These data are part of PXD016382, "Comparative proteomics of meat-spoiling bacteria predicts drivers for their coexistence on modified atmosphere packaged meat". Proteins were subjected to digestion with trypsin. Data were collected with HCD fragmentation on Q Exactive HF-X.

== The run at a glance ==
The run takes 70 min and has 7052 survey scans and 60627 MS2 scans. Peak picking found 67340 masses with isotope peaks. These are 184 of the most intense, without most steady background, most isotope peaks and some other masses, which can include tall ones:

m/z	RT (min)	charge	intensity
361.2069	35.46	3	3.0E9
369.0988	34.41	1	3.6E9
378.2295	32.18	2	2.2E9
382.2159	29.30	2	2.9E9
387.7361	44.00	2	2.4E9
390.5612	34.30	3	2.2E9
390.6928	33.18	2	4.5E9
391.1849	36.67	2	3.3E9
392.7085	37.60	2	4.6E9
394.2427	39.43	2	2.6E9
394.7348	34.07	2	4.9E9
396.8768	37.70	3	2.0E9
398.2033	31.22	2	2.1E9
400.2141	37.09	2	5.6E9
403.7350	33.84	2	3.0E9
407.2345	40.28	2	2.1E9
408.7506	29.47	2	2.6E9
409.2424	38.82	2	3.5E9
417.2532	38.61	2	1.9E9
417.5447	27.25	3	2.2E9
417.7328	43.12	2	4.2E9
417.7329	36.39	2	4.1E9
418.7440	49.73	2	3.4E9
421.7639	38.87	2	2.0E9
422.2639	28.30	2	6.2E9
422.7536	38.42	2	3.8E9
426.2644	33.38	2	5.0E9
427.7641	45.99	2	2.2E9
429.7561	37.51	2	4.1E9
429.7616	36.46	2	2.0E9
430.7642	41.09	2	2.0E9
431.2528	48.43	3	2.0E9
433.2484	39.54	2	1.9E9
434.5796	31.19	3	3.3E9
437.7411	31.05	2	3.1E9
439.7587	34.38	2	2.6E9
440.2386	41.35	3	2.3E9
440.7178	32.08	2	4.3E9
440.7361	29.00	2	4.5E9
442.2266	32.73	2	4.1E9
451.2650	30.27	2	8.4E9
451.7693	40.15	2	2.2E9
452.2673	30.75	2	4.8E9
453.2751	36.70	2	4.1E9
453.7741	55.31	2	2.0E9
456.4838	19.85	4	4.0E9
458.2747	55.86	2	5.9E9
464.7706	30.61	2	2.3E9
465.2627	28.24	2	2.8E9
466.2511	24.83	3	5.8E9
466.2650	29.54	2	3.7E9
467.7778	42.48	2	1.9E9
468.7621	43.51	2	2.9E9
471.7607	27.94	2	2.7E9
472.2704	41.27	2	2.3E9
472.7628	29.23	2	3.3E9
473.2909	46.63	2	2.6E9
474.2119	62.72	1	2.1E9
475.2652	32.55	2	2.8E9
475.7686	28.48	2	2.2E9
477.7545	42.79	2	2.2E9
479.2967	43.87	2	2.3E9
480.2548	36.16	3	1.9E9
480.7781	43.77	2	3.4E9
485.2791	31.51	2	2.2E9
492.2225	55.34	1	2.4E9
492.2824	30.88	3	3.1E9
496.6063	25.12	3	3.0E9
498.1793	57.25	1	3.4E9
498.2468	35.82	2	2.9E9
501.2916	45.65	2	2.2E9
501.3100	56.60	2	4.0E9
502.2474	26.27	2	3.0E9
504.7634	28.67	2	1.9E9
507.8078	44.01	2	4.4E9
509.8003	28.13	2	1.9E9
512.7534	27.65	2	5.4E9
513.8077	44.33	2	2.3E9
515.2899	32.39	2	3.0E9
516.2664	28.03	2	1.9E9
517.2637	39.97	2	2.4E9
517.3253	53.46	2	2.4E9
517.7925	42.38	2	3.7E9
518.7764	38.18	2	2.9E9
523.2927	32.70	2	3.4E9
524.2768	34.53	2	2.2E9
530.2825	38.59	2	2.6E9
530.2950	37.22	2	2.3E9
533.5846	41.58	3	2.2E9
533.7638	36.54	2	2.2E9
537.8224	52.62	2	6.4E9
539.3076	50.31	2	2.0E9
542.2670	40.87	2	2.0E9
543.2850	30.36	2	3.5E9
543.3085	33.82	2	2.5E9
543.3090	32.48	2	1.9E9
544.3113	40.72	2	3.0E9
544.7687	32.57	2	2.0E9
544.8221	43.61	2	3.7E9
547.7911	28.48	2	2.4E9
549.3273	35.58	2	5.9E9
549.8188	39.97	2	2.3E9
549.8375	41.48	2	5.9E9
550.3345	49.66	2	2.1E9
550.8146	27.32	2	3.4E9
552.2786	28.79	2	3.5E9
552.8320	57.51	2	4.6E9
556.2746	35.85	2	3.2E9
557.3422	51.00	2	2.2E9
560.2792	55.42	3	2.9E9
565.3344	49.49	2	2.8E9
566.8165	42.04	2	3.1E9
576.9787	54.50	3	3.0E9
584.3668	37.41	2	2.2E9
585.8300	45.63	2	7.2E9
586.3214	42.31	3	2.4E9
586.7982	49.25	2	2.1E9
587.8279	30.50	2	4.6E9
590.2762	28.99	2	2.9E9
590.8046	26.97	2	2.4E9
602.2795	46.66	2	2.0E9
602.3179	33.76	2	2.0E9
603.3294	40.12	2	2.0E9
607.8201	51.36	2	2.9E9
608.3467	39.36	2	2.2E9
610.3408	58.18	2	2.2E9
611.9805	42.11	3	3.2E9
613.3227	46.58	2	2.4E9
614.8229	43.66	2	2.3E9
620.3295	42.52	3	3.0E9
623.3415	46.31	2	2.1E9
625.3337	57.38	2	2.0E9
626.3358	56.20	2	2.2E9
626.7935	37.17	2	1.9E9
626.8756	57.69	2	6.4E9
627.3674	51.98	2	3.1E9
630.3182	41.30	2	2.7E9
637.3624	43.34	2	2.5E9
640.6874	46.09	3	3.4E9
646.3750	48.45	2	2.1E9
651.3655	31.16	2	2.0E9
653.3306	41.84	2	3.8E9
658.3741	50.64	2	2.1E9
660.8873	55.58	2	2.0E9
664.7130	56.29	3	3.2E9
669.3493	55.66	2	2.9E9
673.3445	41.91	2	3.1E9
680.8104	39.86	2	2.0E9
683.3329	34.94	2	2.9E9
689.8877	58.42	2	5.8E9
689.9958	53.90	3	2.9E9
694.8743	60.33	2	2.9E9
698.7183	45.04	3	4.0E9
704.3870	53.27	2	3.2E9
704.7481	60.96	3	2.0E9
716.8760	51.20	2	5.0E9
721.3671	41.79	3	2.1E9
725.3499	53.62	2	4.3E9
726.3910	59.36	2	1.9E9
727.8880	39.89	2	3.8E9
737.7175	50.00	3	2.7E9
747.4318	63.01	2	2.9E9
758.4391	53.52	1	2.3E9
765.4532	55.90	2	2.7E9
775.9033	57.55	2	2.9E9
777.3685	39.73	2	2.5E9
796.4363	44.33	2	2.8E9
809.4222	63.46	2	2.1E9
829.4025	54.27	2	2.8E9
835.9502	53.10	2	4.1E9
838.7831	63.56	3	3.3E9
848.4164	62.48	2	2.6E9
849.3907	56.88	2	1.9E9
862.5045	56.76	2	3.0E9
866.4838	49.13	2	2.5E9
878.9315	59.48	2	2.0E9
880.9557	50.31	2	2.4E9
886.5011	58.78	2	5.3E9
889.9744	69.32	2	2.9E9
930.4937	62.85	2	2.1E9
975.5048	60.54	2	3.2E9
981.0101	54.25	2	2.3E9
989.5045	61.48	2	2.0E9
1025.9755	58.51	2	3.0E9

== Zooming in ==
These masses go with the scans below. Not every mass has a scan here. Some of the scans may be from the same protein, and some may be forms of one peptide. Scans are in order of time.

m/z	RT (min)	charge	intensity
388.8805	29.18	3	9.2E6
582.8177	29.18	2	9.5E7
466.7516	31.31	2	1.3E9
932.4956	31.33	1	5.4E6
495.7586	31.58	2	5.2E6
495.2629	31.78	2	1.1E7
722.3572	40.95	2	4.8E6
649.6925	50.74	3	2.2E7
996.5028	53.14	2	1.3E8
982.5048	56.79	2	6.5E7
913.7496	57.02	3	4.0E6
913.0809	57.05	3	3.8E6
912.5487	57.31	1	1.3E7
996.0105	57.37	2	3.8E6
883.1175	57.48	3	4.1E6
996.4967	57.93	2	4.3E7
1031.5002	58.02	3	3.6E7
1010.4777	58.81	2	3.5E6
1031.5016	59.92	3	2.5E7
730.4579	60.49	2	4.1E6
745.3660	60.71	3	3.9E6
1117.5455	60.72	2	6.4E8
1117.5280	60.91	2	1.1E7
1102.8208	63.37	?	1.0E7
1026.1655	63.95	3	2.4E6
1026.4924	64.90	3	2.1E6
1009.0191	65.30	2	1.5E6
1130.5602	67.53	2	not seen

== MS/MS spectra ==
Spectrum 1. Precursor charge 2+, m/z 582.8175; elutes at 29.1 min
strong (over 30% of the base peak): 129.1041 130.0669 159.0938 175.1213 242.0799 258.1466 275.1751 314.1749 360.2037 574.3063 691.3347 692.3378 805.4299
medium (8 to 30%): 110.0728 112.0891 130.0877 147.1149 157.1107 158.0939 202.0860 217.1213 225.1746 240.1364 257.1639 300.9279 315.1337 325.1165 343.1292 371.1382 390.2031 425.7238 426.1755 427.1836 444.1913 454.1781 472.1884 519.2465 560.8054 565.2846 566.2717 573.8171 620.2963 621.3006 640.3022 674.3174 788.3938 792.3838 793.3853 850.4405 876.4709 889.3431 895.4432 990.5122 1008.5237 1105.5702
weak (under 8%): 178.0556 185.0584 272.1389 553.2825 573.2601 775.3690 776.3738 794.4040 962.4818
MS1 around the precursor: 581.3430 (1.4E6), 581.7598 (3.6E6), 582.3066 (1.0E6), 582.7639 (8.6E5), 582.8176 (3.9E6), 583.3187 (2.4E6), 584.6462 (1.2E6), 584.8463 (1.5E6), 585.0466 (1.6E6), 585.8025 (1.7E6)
Peptide: RIFATTDANR
How sure: 99%
Source protein: Glucose-6-phosphate isomerase (pgi, A0AB35FY63)
Annotation:
imm(R-17): 112.0891
y1-18: 157.1107
y1-17: 158.0939
y1: 175.1213
y2-17: 272.1389
y3: 360.2037
precursor-18^2: 573.8171
precursor-17^2: 574.3063
b7: 805.4299
b8: 876.4709
y8: 895.4432
b9: 990.5122
y9: 1008.5237

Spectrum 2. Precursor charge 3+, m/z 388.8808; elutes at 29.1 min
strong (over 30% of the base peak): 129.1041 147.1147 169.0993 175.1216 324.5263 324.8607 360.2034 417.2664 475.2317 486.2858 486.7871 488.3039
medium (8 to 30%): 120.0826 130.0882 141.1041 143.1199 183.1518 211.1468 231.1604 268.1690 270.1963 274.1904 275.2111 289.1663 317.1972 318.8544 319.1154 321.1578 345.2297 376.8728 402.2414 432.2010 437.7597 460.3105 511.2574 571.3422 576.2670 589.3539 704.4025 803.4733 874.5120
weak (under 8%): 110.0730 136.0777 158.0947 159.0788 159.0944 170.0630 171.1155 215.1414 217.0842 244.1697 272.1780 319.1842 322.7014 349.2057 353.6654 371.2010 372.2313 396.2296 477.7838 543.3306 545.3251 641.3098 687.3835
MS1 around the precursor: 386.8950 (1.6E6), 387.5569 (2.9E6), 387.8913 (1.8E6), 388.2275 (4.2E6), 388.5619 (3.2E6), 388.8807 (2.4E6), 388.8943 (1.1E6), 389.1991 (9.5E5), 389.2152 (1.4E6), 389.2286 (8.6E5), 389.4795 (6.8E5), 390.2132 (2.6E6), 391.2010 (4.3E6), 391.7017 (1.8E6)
Peptide: RIFATTDANR
How sure: 99%
Source protein: Glucose-6-phosphate isomerase (pgi, A0AB35FY63)
Annotation:
imm(F): 120.0826
y1-17: 158.0947
y1: 175.1216
b2: 270.1963
y2: 289.1663
y3: 360.2034
b3: 417.2664
a4: 460.3105
y4: 475.2317
b4: 488.3039
b5-18: 571.3422
b5: 589.3539

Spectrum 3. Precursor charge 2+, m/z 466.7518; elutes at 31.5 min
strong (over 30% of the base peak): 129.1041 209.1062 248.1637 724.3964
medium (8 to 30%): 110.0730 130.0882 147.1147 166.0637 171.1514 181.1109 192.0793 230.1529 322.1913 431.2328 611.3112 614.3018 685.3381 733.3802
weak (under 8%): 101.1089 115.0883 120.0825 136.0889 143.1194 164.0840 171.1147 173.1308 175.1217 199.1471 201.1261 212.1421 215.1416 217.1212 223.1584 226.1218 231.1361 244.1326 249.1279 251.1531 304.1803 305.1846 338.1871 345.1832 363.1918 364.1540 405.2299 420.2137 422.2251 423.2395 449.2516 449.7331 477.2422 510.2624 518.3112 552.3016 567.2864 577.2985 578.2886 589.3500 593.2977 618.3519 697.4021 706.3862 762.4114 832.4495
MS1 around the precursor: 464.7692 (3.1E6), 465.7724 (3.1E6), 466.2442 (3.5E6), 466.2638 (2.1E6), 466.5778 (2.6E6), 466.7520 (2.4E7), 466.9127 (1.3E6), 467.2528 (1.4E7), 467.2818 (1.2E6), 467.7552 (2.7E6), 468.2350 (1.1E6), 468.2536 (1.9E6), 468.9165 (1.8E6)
Peptide: AHITFDTK
How sure: 99%
Source protein: Glucose-6-phosphate isomerase (pgi, A0AB35FY63)
Annotation:
imm(K): 101.1089
imm(H): 110.0730
imm(F): 120.0825
y1-18: 129.1041
y1-17: 130.0882
y1: 147.1147
a2: 181.1109
b2: 209.1062
int(IT): 215.1416
int(HI-28): 223.1584
y2-18: 230.1529
y2-17: 231.1361
y2: 248.1637
int(TF): 249.1279
int(HI): 251.1531
b3-18: 304.1803
b3: 322.1913
y3-18: 345.1832
y3: 363.1918
int(TFD): 364.1540
b4-18: 405.2299
y7-18^2: 422.2251
b4: 423.2395
y7^2: 431.2328
int(ITFD): 477.2422
y4: 510.2624
b5-18: 552.3016
y5-18: 593.2977
y5: 611.3112
b6: 685.3381
y6-18: 706.3862
y6: 724.3964

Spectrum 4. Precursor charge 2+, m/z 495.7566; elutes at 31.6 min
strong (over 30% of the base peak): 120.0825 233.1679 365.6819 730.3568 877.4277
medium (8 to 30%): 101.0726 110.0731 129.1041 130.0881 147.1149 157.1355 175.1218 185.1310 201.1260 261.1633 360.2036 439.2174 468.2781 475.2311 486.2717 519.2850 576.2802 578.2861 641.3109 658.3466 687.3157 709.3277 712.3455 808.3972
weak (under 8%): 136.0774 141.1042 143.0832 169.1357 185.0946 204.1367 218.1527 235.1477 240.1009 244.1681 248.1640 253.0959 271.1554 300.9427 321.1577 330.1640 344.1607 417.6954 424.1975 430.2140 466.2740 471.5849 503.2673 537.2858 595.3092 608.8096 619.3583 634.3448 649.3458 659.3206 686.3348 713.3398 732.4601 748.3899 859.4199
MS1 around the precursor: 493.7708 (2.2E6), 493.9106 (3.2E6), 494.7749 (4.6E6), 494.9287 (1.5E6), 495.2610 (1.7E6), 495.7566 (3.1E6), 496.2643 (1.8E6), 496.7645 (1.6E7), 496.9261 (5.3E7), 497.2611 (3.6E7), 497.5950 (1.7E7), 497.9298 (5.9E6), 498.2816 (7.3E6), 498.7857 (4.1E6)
Relative to scan 2, the neutral mass is about 174.12 Da lighter. The peaks in common include scan 2's y1, y3 and y4.
Peptide: IFAT(-h2o)TDANR
How sure: 85%
Source protein: Glucose-6-phosphate isomerase (pgi, A0AB35FY63)
Annotation:
imm(F): 120.0825
y1: 175.1218
int(T(-h2o)T): 185.0946
a2: 233.1679
b2: 261.1633
y2-18: 271.1554
y6-18^2: 321.1577
y6^2: 330.1640
y3: 360.2036
y7^2: 365.6819
y8-18^2: 430.2140
y8^2: 439.2174
y4: 475.2311
y5: 576.2802
y6-18: 641.3109
y6: 659.3206
y7-18: 712.3455
y7: 730.3568
y8-18: 859.4199
y8: 877.4277

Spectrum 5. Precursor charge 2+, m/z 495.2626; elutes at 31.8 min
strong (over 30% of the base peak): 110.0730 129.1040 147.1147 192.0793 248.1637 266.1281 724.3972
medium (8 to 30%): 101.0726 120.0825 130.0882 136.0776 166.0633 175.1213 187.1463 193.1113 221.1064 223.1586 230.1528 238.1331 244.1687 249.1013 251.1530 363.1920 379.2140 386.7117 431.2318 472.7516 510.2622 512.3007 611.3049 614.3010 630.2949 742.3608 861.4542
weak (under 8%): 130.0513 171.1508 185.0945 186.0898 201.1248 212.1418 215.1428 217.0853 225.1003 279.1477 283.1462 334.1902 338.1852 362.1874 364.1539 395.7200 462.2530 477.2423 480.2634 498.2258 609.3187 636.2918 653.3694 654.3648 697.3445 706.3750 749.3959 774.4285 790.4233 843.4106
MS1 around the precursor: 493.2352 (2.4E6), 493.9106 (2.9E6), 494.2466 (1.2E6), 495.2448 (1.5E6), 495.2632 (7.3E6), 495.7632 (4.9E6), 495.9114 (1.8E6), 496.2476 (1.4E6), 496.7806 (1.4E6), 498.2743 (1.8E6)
Compared with scan 3, the neutral mass is about 57.02 Da heavier. Shared peaks include scan 3's y1, y2, y3, y4, y5, y6 and y7^2. Moved by the same mass: scan 3's b2 to 266.1281, b3 to 379.2140, b4 to 480.2634, b6 to 742.3608.
Peptide: (cam)-AHITFDTK
How sure: 85%
Source protein: Glucose-6-phosphate isomerase (pgi, A0AB35FY63)
Annotation:
a1: 101.0726
imm(H): 110.0730
imm(F): 120.0825
y1-18: 129.1040
y1-17: 130.0882
y1: 147.1147
int(IT-28): 187.1463
int(IT): 215.1428
int(DT): 217.0853
int(HI-28): 223.1586
y2-18: 230.1528
a2: 238.1331
y2: 248.1637
int(HI): 251.1530
b2: 266.1281
y3: 363.1920
int(TFD): 364.1539
b3: 379.2140
y7^2: 431.2318
b4-18: 462.2530
int(ITFD): 477.2423
b4: 480.2634
y4: 510.2622
b5-18: 609.3187
y5: 611.3049
y6: 724.3972
b6: 742.3608
b7: 843.4106
y7: 861.4542

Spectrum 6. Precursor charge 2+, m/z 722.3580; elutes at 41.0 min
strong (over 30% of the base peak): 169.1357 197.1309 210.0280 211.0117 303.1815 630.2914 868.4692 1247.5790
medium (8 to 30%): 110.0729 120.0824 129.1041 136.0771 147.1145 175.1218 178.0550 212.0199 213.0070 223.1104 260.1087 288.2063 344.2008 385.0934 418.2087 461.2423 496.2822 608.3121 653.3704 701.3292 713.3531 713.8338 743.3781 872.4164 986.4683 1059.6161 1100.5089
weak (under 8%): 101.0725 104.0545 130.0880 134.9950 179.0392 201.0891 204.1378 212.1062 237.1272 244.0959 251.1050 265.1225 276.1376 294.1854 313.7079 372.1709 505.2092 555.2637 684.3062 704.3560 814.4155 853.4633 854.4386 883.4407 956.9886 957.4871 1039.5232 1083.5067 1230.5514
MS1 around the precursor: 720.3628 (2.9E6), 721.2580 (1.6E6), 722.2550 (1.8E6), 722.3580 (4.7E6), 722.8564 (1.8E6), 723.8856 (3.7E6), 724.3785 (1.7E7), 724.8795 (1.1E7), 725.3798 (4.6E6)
Peptide: PVFNNELPDDQR
How sure: 99%
Source protein: Glucose-6-phosphate isomerase (pgi, A0AB35FY63)
Annotation:
imm(Q): 101.0725
imm(F): 120.0824
a2: 169.1357
y1: 175.1218
b2: 197.1309
int(NE): 244.0959
y2: 303.1815
b3: 344.2008
y3: 418.2087
int(FNNE): 505.2092
b5-17: 555.2637
y5: 630.2914
b6-17: 684.3062
b6: 701.3292
precursor-18^2: 713.3531
precursor-17^2: 713.8338
y6: 743.3781
b7: 814.4155
y7: 872.4164
y8: 986.4683
y9: 1100.5089
y10-17: 1230.5514
y10: 1247.5790

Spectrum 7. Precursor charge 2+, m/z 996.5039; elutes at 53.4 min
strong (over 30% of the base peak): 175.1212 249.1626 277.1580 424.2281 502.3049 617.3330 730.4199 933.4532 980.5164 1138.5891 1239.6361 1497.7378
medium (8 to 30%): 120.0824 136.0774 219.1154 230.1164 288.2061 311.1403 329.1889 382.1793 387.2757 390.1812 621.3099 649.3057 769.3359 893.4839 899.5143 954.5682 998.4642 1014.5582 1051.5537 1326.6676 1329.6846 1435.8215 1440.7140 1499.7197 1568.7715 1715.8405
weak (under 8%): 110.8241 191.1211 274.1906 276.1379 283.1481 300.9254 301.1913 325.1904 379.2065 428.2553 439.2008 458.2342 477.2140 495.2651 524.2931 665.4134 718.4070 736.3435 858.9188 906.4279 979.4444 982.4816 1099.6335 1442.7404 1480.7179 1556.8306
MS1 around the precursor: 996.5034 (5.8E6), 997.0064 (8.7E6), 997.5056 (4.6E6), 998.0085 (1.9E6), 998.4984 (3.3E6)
Peptide: IYFAGNSTSASYLN(deam)DLVR
How sure: 99%
Source protein: Glucose-6-phosphate isomerase (pgi, A0AB35FY63)
Annotation:
imm(F): 120.0824
imm(Y): 136.0774
y1: 175.1212
int(FA-28): 191.1211
int(FA): 219.1154
a2: 249.1626
y2: 274.1906
int(FAG): 276.1379
b2: 277.1580
int(YF-28): 283.1481
int(YF): 311.1403
int(YFA): 382.1793
y3: 387.2757
int(FAGN): 390.1812
b3: 424.2281
int(YFAG): 439.2008
b4: 495.2651
y4: 502.3049
y5: 617.3330
b6-17: 649.3057
y6: 730.4199
b7-17: 736.3435
y7: 893.4839
y8: 980.5164
y9: 1051.5537
y10: 1138.5891
y11: 1239.6361
y12: 1326.6676
y13: 1440.7140
y14-17: 1480.7179
y14: 1497.7378
y15: 1568.7715
y16: 1715.8405

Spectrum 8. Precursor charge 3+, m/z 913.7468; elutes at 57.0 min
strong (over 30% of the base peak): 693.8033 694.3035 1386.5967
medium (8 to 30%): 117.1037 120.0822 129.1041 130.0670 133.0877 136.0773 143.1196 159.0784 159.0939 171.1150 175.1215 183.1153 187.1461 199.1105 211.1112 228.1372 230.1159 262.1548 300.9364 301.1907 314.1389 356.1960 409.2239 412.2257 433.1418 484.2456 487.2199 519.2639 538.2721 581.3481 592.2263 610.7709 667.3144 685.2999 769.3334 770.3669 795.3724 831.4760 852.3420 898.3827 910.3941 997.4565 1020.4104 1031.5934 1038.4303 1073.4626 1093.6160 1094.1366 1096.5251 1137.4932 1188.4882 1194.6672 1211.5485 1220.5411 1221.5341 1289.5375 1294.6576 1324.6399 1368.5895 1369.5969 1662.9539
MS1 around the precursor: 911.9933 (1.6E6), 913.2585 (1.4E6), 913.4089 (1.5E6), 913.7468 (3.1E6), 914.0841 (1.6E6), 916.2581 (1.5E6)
Peptide: TGAGAEYSDWVTLPTDYDQEEFSR picked at isotope +2
How sure: 99%
Source protein: Glucose-6-phosphate isomerase (pgi, A0AB35FY63)
Annotation:
imm(F): 120.0822
imm(Y): 136.0773
b2: 159.0784
imm(W): 159.0939
int(PT-28): 171.1150
y1: 175.1215
int(PT): 199.1105
b3: 230.1159
y2: 262.1548
int(PTD): 314.1389
y3: 409.2239
b6: 487.2199
y4: 538.2721
y5: 667.3144
y11-17^2: 685.2999
y11^2: 693.8033
y11^2 iso1: 694.3035
y6: 795.3724
b9: 852.3420
y7: 910.3941
b10-18: 1020.4104
b10: 1038.4303
y8: 1073.4626
b11: 1137.4932
y9: 1188.4882
b12-18: 1220.5411
b12-18 iso1: 1221.5341
y10: 1289.5375
y11-18: 1368.5895
y11-18 iso1: 1369.5969
y11: 1386.5967

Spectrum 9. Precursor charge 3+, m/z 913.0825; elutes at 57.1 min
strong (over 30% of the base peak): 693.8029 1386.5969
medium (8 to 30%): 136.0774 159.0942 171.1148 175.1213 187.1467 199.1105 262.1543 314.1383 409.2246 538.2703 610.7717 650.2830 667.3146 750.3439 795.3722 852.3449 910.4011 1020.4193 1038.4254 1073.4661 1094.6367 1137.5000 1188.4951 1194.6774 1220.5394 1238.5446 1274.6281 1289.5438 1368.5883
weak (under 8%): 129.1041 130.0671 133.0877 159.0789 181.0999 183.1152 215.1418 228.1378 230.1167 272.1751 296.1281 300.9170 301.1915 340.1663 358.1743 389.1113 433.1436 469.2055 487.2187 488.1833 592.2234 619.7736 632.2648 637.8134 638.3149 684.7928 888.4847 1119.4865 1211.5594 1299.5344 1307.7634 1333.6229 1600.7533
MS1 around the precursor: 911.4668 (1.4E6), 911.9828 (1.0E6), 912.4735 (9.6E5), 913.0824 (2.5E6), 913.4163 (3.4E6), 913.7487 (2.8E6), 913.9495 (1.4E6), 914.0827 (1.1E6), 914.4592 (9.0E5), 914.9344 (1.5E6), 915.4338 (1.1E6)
Peptide: TGAGAEYSDWVTLPTDYDQEEFSR
How sure: 99%
Source protein: Glucose-6-phosphate isomerase (pgi, A0AB35FY63)
Annotation:
imm(Y): 136.0774
b2: 159.0789
imm(W): 159.0942
int(PT-28): 171.1148
y1: 175.1213
int(PT-18): 181.0999
int(TL-28): 187.1467
int(PT): 199.1105
int(TL): 215.1418
b3: 230.1167
y2: 262.1543
int(PTD-18): 296.1281
int(PTD): 314.1383
b5-18: 340.1663
b5: 358.1743
y3: 409.2246
b6-18: 469.2055
b6: 487.2187
y4: 538.2703
b7: 650.2830
y5: 667.3146
y11-18^2: 684.7928
y11^2: 693.8029
y12^2: 750.3439
y6: 795.3722
b9: 852.3449
y7: 910.4011
b10-18: 1020.4193
b10: 1038.4254
y8: 1073.4661
b11-18: 1119.4865
b11: 1137.5000
y9: 1188.4951
b12-18: 1220.5394
b12: 1238.5446
y10: 1289.5438
b13-18: 1333.6229
y11-18: 1368.5883
y11: 1386.5969

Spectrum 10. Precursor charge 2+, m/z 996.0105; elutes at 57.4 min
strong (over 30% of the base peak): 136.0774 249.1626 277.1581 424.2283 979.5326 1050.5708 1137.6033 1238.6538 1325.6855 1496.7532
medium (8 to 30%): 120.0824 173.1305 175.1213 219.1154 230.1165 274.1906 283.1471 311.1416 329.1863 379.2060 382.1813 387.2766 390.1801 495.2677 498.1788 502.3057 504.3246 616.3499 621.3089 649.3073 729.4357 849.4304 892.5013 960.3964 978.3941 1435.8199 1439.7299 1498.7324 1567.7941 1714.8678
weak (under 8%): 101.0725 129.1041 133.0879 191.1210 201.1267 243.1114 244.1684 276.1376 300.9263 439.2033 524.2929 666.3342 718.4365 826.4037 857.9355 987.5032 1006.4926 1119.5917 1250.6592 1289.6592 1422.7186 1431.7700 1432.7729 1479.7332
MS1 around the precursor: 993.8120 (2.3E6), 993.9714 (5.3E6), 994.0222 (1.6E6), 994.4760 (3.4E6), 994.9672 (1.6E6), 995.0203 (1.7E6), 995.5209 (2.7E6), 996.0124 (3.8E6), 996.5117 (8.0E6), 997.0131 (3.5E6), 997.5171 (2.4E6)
Against scan 7, the neutral mass is about 0.99 Da lighter. Shared peaks include scan 7's b2, b3, b4, y1, y2, y3 and y4. Moved by the same mass: that scan's y5 to 616.3499, y6 to 729.4357, y7 to 892.5013, y8 to 979.5326, y9 to 1050.5708.
Peptide: IYFAGNSTSASYLNDLVR
How sure: 99%
Source protein: Glucose-6-phosphate isomerase (pgi, A0AB35FY63)
Annotation:
imm(F): 120.0824
imm(Y): 136.0774
y1: 175.1213
int(FA-28): 191.1210
int(FA): 219.1154
int(AGN): 243.1114
a2: 249.1626
y2: 274.1906
int(FAG): 276.1376
b2: 277.1581
int(YF-28): 283.1471
int(YF): 311.1416
int(YFA): 382.1813
y3: 387.2766
int(FAGN): 390.1801
b3: 424.2283
int(YFAG): 439.2033
b4: 495.2677
y4: 502.3057
y5: 616.3499
b6-17: 649.3073
b6: 666.3342
y6: 729.4357
y16^2: 857.9355
y7: 892.5013
y8: 979.5326
precursor-17^2: 987.5032
y9: 1050.5708
y10-18: 1119.5917
y10: 1137.6033
y11: 1238.6538
y12: 1325.6855
y13: 1439.7299
y14-17: 1479.7332
y14: 1496.7532
y15: 1567.7941
y16: 1714.8678

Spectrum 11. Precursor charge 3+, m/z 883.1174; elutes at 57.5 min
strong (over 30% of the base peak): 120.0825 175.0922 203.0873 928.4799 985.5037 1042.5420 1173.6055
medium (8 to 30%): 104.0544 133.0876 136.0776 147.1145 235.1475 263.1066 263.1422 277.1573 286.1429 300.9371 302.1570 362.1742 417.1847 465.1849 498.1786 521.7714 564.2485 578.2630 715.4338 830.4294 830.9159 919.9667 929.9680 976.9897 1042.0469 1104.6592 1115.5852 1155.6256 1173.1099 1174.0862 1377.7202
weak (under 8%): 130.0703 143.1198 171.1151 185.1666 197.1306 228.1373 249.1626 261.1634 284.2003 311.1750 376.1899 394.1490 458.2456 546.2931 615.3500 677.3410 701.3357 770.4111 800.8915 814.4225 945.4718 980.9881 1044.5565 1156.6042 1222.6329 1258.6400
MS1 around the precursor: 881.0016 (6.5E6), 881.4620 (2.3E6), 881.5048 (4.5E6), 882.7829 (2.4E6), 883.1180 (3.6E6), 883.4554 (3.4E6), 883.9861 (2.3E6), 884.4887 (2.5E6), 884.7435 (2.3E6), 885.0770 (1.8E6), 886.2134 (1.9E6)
Peptide: MAVDFLNPVFNNELPDDQRQGVK picked at isotope +1
How sure: 99%
Source protein: Glucose-6-phosphate isomerase (pgi, A0AB35FY63)
Annotation:
imm(M): 104.0544
imm(F): 120.0825
int(AV-28): 143.1198
y1: 147.1145
int(AV): 171.1151
a2: 175.0922
int(PV): 197.1306
b2: 203.0873
int(LN): 228.1373
int(FL): 261.1634
int(DF): 263.1066
int(AVD): 286.1429
b3: 302.1570
int(NPV): 311.1750
int(VDF): 362.1742
int(DFL): 376.1899
b4: 417.1847
int(NPVF): 458.2456
y9^2: 521.7714
b6: 677.3410
int(PVFNNE): 701.3357
y6: 715.4338
y16-17^2: 919.9667
y16^2: 928.4799
y17-17^2: 976.9897
y17^2: 985.5037
y18^2: 1042.0469
y9: 1042.5420
y19^2: 1115.5852
y10: 1155.6256
y21^2: 1222.6329

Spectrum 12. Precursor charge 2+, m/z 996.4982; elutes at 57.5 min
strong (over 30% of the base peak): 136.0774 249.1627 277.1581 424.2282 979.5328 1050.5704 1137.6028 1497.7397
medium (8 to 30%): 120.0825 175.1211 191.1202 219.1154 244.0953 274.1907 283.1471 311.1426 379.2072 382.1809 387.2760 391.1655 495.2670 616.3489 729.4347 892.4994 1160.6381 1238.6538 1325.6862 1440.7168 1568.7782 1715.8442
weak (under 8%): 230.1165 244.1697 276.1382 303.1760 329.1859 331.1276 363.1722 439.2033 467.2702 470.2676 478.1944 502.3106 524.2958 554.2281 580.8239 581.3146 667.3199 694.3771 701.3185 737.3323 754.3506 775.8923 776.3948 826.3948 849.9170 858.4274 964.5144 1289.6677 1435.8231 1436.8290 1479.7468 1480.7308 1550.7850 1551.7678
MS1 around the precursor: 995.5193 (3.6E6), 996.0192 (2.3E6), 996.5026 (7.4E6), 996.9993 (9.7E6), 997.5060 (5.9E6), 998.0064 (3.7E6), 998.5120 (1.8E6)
Same precursor as scan 7, but 4 min later. A modification may sit on another residue here, which would move the fragments between the two sites. Recurring here: that scan's b4, y1, y2, y3, y13, y14, y15 and y16.
Peptide: IYFAGN(deam)STSASYLNDLVR
How sure: 99%
Source protein: Glucose-6-phosphate isomerase (pgi, A0AB35FY63)
Annotation:
imm(F): 120.0825
imm(Y): 136.0774
y1: 175.1211
int(FA-28): 191.1202
int(FA): 219.1154
int(AGN(deam)): 244.0953
a2: 249.1627
y2: 274.1907
int(FAG): 276.1382
b2: 277.1581
int(YF-28): 283.1471
int(YF): 311.1426
int(AGN(deam)S): 331.1276
int(YFA): 382.1809
y3: 387.2760
int(FAGN(deam)): 391.1655
b3: 424.2282
int(YFAG): 439.2033
a4: 467.2702
b4: 495.2670
y5: 616.3489
b6: 667.3199
y6: 729.4347
b7: 754.3506
y15-18^2: 775.8923
y15-18^2 iso1: 776.3948
y16-17^2: 849.9170
y16^2: 858.4274
y7: 892.4994
y8: 979.5328
y9: 1050.5704
y10: 1137.6028
y11: 1238.6538
y12: 1325.6862
y13: 1440.7168
y14: 1497.7397
y15: 1568.7782
y16: 1715.8442

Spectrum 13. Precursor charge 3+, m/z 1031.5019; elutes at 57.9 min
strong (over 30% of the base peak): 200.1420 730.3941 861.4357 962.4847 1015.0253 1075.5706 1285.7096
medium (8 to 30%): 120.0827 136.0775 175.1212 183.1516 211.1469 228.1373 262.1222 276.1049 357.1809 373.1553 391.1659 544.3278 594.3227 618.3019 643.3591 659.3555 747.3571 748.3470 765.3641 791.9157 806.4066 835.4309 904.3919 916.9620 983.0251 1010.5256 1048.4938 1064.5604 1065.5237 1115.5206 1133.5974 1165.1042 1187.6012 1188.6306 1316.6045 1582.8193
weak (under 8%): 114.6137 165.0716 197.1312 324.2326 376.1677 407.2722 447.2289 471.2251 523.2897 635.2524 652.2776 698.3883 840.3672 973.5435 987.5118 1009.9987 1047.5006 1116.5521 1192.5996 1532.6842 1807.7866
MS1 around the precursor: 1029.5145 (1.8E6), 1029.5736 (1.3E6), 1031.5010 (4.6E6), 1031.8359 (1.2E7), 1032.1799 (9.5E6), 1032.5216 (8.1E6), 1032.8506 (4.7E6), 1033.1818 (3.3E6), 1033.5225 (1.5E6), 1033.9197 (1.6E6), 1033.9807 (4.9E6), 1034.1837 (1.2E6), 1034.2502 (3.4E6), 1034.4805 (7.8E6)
Peptide: NIENFVADHEFSEM(ox)QPLITMADQQLR
How sure: 99%
Source protein: Glucose-6-phosphate isomerase (pgi, A0AB35FY63)
Annotation:
imm(F): 120.0827
y1: 175.1212
int(PL-28): 183.1516
a2: 200.1420
int(PL): 211.1469
b2: 228.1373
int(NF): 262.1222
int(M(ox)Q): 276.1049
int(PLI): 324.2326
b3: 357.1809
int(ENF-18): 373.1553
int(ENF): 391.1659
b4: 471.2251
y4: 544.3278
b5: 618.3019
y11^2: 643.3591
y5: 659.3555
y12-18^2: 698.3883
y6: 730.3941
b14^2: 840.3672
y7: 861.4357
b15^2: 904.3919
y8: 962.4847
y9: 1075.5706
y11: 1285.7096
b11: 1316.6045
b13: 1532.6842
b15: 1807.7866

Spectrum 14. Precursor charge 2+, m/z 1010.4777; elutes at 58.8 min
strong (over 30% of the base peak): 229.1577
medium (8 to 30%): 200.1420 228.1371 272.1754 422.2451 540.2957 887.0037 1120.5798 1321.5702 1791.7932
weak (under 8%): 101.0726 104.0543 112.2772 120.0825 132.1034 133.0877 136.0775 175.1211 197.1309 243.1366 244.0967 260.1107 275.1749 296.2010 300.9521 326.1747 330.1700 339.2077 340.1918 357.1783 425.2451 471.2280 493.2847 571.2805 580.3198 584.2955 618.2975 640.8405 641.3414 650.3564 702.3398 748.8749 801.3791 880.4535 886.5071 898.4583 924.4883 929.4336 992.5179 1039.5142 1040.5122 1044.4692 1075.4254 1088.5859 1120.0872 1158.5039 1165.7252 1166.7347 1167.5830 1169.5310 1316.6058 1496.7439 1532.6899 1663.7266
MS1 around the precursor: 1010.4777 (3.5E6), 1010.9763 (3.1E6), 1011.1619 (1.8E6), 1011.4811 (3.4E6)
Relative to scan 13, the neutral mass is about 1072.54 Da lighter. Shared peaks include scan 13's b2, b3, b4, b5, b11 and b13.
Peptide: NIENFVADHEFSEMQPL
How sure: 99%
Source protein: Glucose-6-phosphate isomerase (pgi, A0AB35FY63)
Annotation:
imm(Q): 101.0726
imm(M): 104.0543
imm(F): 120.0825
y1: 132.1034
a2: 200.1420
b2: 228.1371
y2: 229.1577
int(IE): 243.1366
int(EN): 244.0967
int(MQ): 260.1107
y3-18: 339.2077
y3-17: 340.1918
b3: 357.1783
b4: 471.2280
b5: 618.2975
b10: 1169.5310
b11: 1316.6058
b13: 1532.6899
b14: 1663.7266
b15: 1791.7932

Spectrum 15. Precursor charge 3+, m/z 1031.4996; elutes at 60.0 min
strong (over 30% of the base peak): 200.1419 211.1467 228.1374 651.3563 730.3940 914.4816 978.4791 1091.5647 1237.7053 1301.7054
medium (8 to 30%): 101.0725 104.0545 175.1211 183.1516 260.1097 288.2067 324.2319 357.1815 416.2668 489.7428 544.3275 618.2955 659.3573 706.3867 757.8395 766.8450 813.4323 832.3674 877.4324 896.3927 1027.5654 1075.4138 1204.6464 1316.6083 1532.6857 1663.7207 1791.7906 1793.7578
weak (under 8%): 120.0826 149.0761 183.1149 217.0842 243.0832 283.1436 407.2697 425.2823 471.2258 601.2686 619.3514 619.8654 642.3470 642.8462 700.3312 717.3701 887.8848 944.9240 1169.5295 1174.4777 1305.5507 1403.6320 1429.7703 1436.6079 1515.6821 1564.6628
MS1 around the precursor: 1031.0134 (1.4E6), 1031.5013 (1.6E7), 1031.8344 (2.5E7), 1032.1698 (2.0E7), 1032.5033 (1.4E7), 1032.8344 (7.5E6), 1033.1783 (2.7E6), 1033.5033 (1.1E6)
Same precursor as scan 13, but 2 min later. A modification may sit on another residue here, which would move the fragments between the two sites. The peaks in common include that scan's b4, b5, b11, b13, y1, y4, y5 and y6.
Peptide: NIENFVADHEFSEMQPLITM(ox)ADQQLR
How sure: 99%
Source protein: Glucose-6-phosphate isomerase (pgi, A0AB35FY63)
Annotation:
imm(Q): 101.0725
imm(M): 104.0545
imm(F): 120.0826
y1: 175.1211
int(PL-28): 183.1516
a2: 200.1419
int(PL): 211.1467
int(SE): 217.0842
b2: 228.1374
int(MQ): 260.1097
y2: 288.2067
int(PLI): 324.2319
b3: 357.1815
y3: 416.2668
int(PLIT): 425.2823
b4: 471.2258
y8^2: 489.7428
y4: 544.3275
b5-17: 601.2686
b5: 618.2955
y11-18^2: 642.3470
y11-17^2: 642.8462
y11^2: 651.3563
y5: 659.3573
y12-18^2: 706.3867
b6: 717.3701
y6: 730.3940
b13-18^2: 757.8395
b13^2: 766.8450
y7-64: 813.4323
b14^2: 832.3674
y7: 877.4324
b15-17^2: 887.8848
b15^2: 896.3927
y8-64: 914.4816
b16^2: 944.9240
y8: 978.4791
y9-64: 1027.5654
y9: 1091.5647
b10: 1169.5295
y10: 1204.6464
y11-64: 1237.7053
y11: 1301.7054
b11: 1316.6083
b12: 1403.6320
y12: 1429.7703
b13: 1532.6857
b14: 1663.7207
b15: 1791.7906

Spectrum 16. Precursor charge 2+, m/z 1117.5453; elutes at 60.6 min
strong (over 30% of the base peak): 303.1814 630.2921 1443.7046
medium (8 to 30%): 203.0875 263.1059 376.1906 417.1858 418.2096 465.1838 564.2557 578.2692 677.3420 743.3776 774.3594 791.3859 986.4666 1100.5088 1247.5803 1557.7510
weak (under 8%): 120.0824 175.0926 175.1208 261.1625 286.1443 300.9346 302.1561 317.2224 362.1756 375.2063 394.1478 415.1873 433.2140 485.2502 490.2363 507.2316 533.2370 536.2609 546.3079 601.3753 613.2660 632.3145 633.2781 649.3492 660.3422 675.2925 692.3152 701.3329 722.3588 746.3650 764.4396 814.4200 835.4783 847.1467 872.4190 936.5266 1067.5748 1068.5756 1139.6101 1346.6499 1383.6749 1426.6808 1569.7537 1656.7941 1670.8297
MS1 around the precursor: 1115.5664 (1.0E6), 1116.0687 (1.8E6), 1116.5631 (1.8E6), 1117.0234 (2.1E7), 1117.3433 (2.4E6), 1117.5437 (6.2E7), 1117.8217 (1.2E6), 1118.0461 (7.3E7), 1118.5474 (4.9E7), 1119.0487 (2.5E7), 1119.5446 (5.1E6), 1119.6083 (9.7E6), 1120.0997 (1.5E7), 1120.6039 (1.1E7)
Relative to scan 6, the neutral mass is about 790.37 Da heavier. The peaks in common include scan 6's y2, y3, y5, y6, y7, y8, y9 and y10.
Peptide: MAVDFLNPVFNNELPDDQR
How sure: 99%
Source protein: Glucose-6-phosphate isomerase (pgi, A0AB35FY63)
Annotation:
imm(F): 120.0824
a2: 175.0926
y1: 175.1208
b2: 203.0875
int(FL): 261.1625
int(DF): 263.1059
int(AVD): 286.1443
b3: 302.1561
y2: 303.1814
int(VDF): 362.1756
int(FLN): 375.2063
int(DFL): 376.1906
b4: 417.1858
y3: 418.2096
int(AVDF): 433.2140
int(DFLN): 490.2363
y4: 533.2370
a5: 536.2609
b5: 564.2557
y5-17: 613.2660
y5: 630.2921
a6: 649.3492
b6: 677.3420
int(PVFNNE): 701.3329
y12^2: 722.3588
y6: 743.3776
b7-17: 774.3594
b7: 791.3859
y7: 872.4190
y8: 986.4666
y9: 1100.5088
y10: 1247.5803
y11: 1346.6499
y12-17: 1426.6808
y12: 1443.7046
y13: 1557.7510
y14: 1670.8297
Further peaks fit a co-eluting peptide: ADIDYSWDEAMTAYGNLGIK, 2+, precursor 1117.02. Ions: y3 317.2224, b4 415.1873, y6 601.3753, y7 764.4396, y8 835.4783, y9 936.5266, y10 1067.5748

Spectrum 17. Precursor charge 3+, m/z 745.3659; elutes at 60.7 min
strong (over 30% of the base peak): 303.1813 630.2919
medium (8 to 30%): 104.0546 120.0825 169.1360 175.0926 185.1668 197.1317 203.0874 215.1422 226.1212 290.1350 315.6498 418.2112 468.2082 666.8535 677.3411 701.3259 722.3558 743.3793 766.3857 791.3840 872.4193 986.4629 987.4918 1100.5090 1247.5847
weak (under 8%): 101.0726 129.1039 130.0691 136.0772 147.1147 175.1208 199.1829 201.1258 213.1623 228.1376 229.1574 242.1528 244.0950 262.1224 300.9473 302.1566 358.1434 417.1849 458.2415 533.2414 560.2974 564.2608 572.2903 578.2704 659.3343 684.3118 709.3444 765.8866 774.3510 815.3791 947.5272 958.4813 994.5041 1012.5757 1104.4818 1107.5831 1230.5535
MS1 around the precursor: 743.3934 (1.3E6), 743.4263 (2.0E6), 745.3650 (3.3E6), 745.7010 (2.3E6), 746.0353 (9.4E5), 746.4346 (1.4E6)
Same neutral mass as scan 16, at another charge and at about the same time. Shared peaks include scan 16's y4, y5, y6, y7, y8, y9, y10 and y12^2.
Peptide: MAVDFLNPVFNNELPDDQR
How sure: 99%
Source protein: Glucose-6-phosphate isomerase (pgi, A0AB35FY63)
Annotation:
imm(Q): 101.0726
imm(M): 104.0546
imm(F): 120.0825
int(PV-28): 169.1360
a2: 175.0926
y1: 175.1208
int(PV): 197.1317
b2: 203.0874
int(LN): 228.1376
int(NE): 244.0950
int(FN): 262.1224
b3: 302.1566
y2: 303.1813
y5^2: 315.6498
b4: 417.1849
y3: 418.2112
y4: 533.2414
b5: 564.2608
int(PVFNN): 572.2903
y5: 630.2919
b6-18: 659.3343
b6: 677.3411
y12^2: 722.3558
y6: 743.3793
b7-17: 774.3510
b7: 791.3840
y7: 872.4193
y8: 986.4629
y9: 1100.5090
y10-17: 1230.5535
y10: 1247.5847

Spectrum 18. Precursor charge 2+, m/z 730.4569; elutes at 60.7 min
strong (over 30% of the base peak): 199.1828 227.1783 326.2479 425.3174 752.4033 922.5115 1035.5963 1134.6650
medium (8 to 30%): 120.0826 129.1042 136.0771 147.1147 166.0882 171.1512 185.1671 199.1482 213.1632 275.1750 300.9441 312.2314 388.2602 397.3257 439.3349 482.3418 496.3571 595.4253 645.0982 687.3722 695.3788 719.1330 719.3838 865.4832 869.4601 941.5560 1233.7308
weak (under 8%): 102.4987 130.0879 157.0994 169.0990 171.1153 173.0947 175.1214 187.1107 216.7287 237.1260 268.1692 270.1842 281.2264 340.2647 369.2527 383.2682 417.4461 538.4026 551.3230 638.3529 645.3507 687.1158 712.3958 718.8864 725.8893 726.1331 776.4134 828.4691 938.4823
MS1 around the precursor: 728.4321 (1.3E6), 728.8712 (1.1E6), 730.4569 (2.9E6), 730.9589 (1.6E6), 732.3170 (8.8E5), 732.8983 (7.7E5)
Peptide: ILVVIGIGGSYLGAK
How sure: 99%
Source protein: Glucose-6-phosphate isomerase (pgi, A0AB35FY63)
Annotation:
y1-18: 129.1042
y1-17: 130.0879
imm(Y): 136.0771
y1: 147.1147
int(IG): 171.1153
int(VV-28): 171.1512
int(LV-28): 185.1671
int(VV): 199.1482
a2: 199.1828
int(LV): 213.1632
b2: 227.1783
int(VIG): 270.1842
y3: 275.1750
int(LVV): 312.2314
b3: 326.2479
int(VVIG): 369.2527
int(VIGI): 383.2682
y4: 388.2602
b4: 425.3174
b5: 538.4026
y5: 551.3230
b6: 595.4253
y6: 638.3529
y7: 695.3788
y8: 752.4033
y9: 865.4832
y10: 922.5115
y11: 1035.5963
y12: 1134.6650
y13: 1233.7308

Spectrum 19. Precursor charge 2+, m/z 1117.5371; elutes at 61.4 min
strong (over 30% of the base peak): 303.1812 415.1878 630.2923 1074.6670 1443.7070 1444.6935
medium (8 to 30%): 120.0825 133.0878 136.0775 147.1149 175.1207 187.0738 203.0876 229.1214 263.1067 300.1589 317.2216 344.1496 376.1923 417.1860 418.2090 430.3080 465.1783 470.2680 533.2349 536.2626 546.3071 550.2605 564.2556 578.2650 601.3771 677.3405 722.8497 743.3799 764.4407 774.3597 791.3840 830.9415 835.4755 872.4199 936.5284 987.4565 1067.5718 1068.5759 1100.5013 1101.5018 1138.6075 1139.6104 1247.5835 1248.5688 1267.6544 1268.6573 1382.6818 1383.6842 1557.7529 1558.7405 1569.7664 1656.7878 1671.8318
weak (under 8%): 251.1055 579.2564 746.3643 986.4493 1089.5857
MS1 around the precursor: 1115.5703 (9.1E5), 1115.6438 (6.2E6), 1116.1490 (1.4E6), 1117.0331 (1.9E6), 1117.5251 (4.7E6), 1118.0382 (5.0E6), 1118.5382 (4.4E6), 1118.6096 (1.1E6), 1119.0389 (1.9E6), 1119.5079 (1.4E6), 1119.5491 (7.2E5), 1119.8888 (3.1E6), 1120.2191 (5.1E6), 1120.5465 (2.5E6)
Same neutral mass as scan 17, at another charge. Shared peaks include that scan's y2, y3, y4, y5, y6, y7, y9 and y10.
Peptide: MAVDFLNPVFNNELPDDQR
How sure: 90%
Source protein: Glucose-6-phosphate isomerase (pgi, A0AB35FY63)
Annotation:
imm(F): 120.0825
y1: 175.1207
b2: 203.0876
y2: 303.1812
int(DFL): 376.1923
b4: 417.1860
y3: 418.2090
y4: 533.2349
a5: 536.2626
b5: 564.2556
y5: 630.2923
b6: 677.3405
y6: 743.3799
b7-17: 774.3597
b7: 791.3840
y7: 872.4199
y9: 1100.5013
y10: 1247.5835
y12: 1443.7070
y13: 1557.7529
Further peaks fit a co-eluting peptide: ADIDYSWDEAMTAYGNLGIK, 2+, precursor 1117.03. Ions: y1 147.1149, b2 187.0738, b3 300.1589, y3 317.2216, b4 415.1878, y4 430.3080, y6 601.3771, y7 764.4407, y8 835.4755, y9 936.5284, y10 1067.5718, y11 1138.6075, y12 1267.6544, y13 1382.6818

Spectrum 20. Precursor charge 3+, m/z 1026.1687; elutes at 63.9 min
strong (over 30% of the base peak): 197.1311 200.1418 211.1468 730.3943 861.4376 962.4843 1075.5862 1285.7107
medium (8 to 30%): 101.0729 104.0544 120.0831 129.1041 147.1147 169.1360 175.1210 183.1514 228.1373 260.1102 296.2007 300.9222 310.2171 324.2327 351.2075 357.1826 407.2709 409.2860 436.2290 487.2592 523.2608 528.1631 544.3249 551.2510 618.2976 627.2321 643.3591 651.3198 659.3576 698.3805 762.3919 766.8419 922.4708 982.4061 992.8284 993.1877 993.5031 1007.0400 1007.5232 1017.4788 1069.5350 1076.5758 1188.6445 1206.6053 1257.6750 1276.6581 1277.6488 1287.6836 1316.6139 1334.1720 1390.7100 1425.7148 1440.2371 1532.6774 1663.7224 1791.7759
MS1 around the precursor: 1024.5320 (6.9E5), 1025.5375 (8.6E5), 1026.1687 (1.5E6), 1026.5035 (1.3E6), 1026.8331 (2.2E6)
Compared with scan 15, the neutral mass is about 15.99 Da lighter. Shared peaks include scan 15's b13, b13^2, b14, b15, y1, y4, y5 and y6. Shifted by that mass: that scan's y7 to 861.4376, y8 to 962.4843, y9 to 1075.5862, y10 to 1188.6445, y11 to 1285.7107.
Peptide: NIENFVADHEFSEMQPLITMADQQLR
How sure: 99%
Source protein: Glucose-6-phosphate isomerase (pgi, A0AB35FY63)
Annotation:
imm(Q): 101.0729
imm(M): 104.0544
imm(F): 120.0831
y1: 175.1210
int(PL-28): 183.1514
a2: 200.1418
int(PL): 211.1468
b2: 228.1373
int(MQ): 260.1102
int(PLI): 324.2327
b3: 357.1826
y4: 544.3249
b5: 618.2976
y11^2: 643.3591
y5: 659.3576
y12-18^2: 698.3805
y6: 730.3943
b13^2: 766.8419
y7: 861.4376
y8: 962.4843
y9: 1075.5862
y10: 1188.6445
y11: 1285.7107
b11: 1316.6139
b13: 1532.6774
b14: 1663.7224
b15: 1791.7759

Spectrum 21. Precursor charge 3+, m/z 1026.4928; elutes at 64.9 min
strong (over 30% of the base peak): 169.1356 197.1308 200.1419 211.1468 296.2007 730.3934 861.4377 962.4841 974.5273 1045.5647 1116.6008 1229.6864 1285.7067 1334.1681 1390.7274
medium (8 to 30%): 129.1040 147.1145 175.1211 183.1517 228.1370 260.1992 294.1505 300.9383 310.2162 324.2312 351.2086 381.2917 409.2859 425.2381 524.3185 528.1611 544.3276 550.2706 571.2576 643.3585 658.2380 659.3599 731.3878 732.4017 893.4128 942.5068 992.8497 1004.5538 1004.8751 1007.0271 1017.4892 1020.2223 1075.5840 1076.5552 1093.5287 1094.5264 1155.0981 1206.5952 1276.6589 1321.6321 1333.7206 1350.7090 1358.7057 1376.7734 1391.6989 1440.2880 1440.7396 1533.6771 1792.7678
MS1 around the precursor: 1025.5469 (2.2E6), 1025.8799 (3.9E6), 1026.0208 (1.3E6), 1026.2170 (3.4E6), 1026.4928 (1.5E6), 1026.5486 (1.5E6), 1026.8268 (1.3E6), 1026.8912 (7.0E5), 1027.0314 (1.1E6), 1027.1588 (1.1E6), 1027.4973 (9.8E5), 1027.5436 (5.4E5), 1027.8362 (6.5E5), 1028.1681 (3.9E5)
Against scan 20, this peptide measures about 0.97 Da heavier. Shared peaks include that scan's y1, y4, y5, y6, y7, y8, y11 and y11^2. Moved by the same mass: that scan's b13 to 1533.6771, b15 to 1792.7678.
Peptide: NIEN(deam)FVADHEFSEMQPLITMADQQLR
How sure: 75%
Source protein: Glucose-6-phosphate isomerase (pgi, A0AB35FY63), if the peptide is right
Annotation:
y1: 175.1211
a2: 200.1419
b2: 228.1370
int(PLI): 324.2312
y4: 544.3276
y11^2: 643.3585
y5: 659.3599
y6: 730.3934
y7: 861.4377
y8: 962.4841
y11: 1285.7067
b13: 1533.6771
b15: 1792.7678

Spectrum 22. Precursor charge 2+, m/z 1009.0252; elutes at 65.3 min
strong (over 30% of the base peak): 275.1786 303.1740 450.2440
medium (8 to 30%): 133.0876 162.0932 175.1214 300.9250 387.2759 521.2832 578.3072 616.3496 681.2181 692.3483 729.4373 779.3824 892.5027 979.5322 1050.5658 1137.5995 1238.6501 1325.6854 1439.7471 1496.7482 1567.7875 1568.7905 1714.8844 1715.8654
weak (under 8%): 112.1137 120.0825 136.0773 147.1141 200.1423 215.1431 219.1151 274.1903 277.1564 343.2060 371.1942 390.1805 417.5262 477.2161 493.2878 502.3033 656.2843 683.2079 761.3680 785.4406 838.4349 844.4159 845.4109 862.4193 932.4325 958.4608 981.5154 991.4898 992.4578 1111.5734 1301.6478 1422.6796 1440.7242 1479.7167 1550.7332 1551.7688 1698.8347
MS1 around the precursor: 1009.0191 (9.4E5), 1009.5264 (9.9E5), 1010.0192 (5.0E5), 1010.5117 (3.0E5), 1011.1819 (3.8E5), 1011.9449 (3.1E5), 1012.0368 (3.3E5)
Against scan 10, the neutral mass is about 26.03 Da heavier. Recurring here: scan 10's y7, y8, y9, y10, y11, y12, y14 and y15. Moved by the same mass: scan 10's b6 to 692.3483.
Peptide: (+26)-IYFAGNSTSASYLNDLVR
How sure: 90%
Source protein: Glucose-6-phosphate isomerase (pgi, A0AB35FY63)
Annotation:
a1: 112.1137
imm(F): 120.0825
imm(Y): 136.0773
y1: 175.1214
int(FA): 219.1151
y2: 274.1903
a2: 275.1786
int(YL): 277.1564
b2: 303.1740
y3: 387.2759
int(FAGN): 390.1805
b3: 450.2440
a4: 493.2878
y4: 502.3033
b4: 521.2832
b5: 578.3072
y5: 616.3496
b6: 692.3483
y6: 729.4373
b7-18: 761.3680
b7: 779.3824
b8-18: 862.4193
y7: 892.5027
y8: 979.5322
y9: 1050.5658
y10: 1137.5995
y11: 1238.6501
y12: 1325.6854
y14-17: 1479.7167
y14: 1496.7482
y15: 1567.7875
y15 iso1: 1568.7905

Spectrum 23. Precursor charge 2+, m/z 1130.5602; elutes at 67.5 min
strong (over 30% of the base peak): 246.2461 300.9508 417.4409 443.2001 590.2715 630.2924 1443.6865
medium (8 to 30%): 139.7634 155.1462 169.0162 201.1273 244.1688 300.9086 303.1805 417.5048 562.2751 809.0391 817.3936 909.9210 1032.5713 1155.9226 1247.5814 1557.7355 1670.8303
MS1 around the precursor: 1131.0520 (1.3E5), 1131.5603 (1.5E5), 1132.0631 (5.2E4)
Peptide: (+26)-MAVDFLNPVFNNELPDDQR
How sure: 35%
Source protein: Glucose-6-phosphate isomerase (pgi, A0AB35FY63), if the peptide is right
Annotation:
y2: 303.1805
b4: 443.2001
a5: 562.2751
b5: 590.2715
y5: 630.2924
b7: 817.3936
y10: 1247.5814
y12: 1443.6865
y13: 1557.7355
y14: 1670.8303

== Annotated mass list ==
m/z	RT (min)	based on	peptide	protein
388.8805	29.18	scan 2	RIFATTDANR	pgi
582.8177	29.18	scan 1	RIFATTDANR	pgi
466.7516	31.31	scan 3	AHITFDTK	pgi
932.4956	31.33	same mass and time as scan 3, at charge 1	AHITFDTK	pgi
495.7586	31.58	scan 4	IFAT(-h2o)TDANR	pgi
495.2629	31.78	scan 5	(cam)-AHITFDTK	pgi
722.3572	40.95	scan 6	PVFNNELPDDQR	pgi
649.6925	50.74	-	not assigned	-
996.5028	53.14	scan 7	IYFAGNSTSASYLN(deam)DLVR	pgi
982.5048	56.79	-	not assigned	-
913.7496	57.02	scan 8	TGAGAEYSDWVTLPTDYDQEEFSR picked at isotope +2	pgi
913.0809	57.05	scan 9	TGAGAEYSDWVTLPTDYDQEEFSR	pgi
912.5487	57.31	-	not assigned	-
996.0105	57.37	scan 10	IYFAGNSTSASYLNDLVR	pgi
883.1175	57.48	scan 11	MAVDFLNPVFNNELPDDQRQGVK picked at isotope +1	pgi
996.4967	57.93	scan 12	IYFAGN(deam)STSASYLNDLVR	pgi
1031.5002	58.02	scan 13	NIENFVADHEFSEM(ox)QPLITMADQQLR	pgi
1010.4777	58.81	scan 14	NIENFVADHEFSEMQPL	pgi
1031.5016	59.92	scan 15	NIENFVADHEFSEMQPLITM(ox)ADQQLR	pgi
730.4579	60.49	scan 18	ILVVIGIGGSYLGAK	pgi
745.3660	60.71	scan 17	MAVDFLNPVFNNELPDDQR	pgi
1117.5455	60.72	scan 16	MAVDFLNPVFNNELPDDQR	pgi
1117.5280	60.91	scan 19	MAVDFLNPVFNNELPDDQR	pgi
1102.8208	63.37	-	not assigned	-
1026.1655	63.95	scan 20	NIENFVADHEFSEMQPLITMADQQLR	pgi
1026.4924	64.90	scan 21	NIEN(deam)FVADHEFSEMQPLITMADQQLR (uncertain)	pgi, if the peptide is right
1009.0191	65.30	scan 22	(+26)-IYFAGNSTSASYLNDLVR	pgi
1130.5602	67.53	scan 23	(+26)-MAVDFLNPVFNNELPDDQR (only a guess)	pgi, if the peptide is right

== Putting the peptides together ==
- Scans 1, 2, 3, 4, 5, 6, 7, 8, 9, 10, 11, 12, 13, 14, 15, 16, 17, 18, 19, 20 and 22: 11 peptides of Glucose-6-phosphate isomerase (pgi, A0AB35FY63). These scans cover residues 2-35, 38-61, 75-130 and 174-183 of its 450 residues. Scans 21 and 23 may belong here too.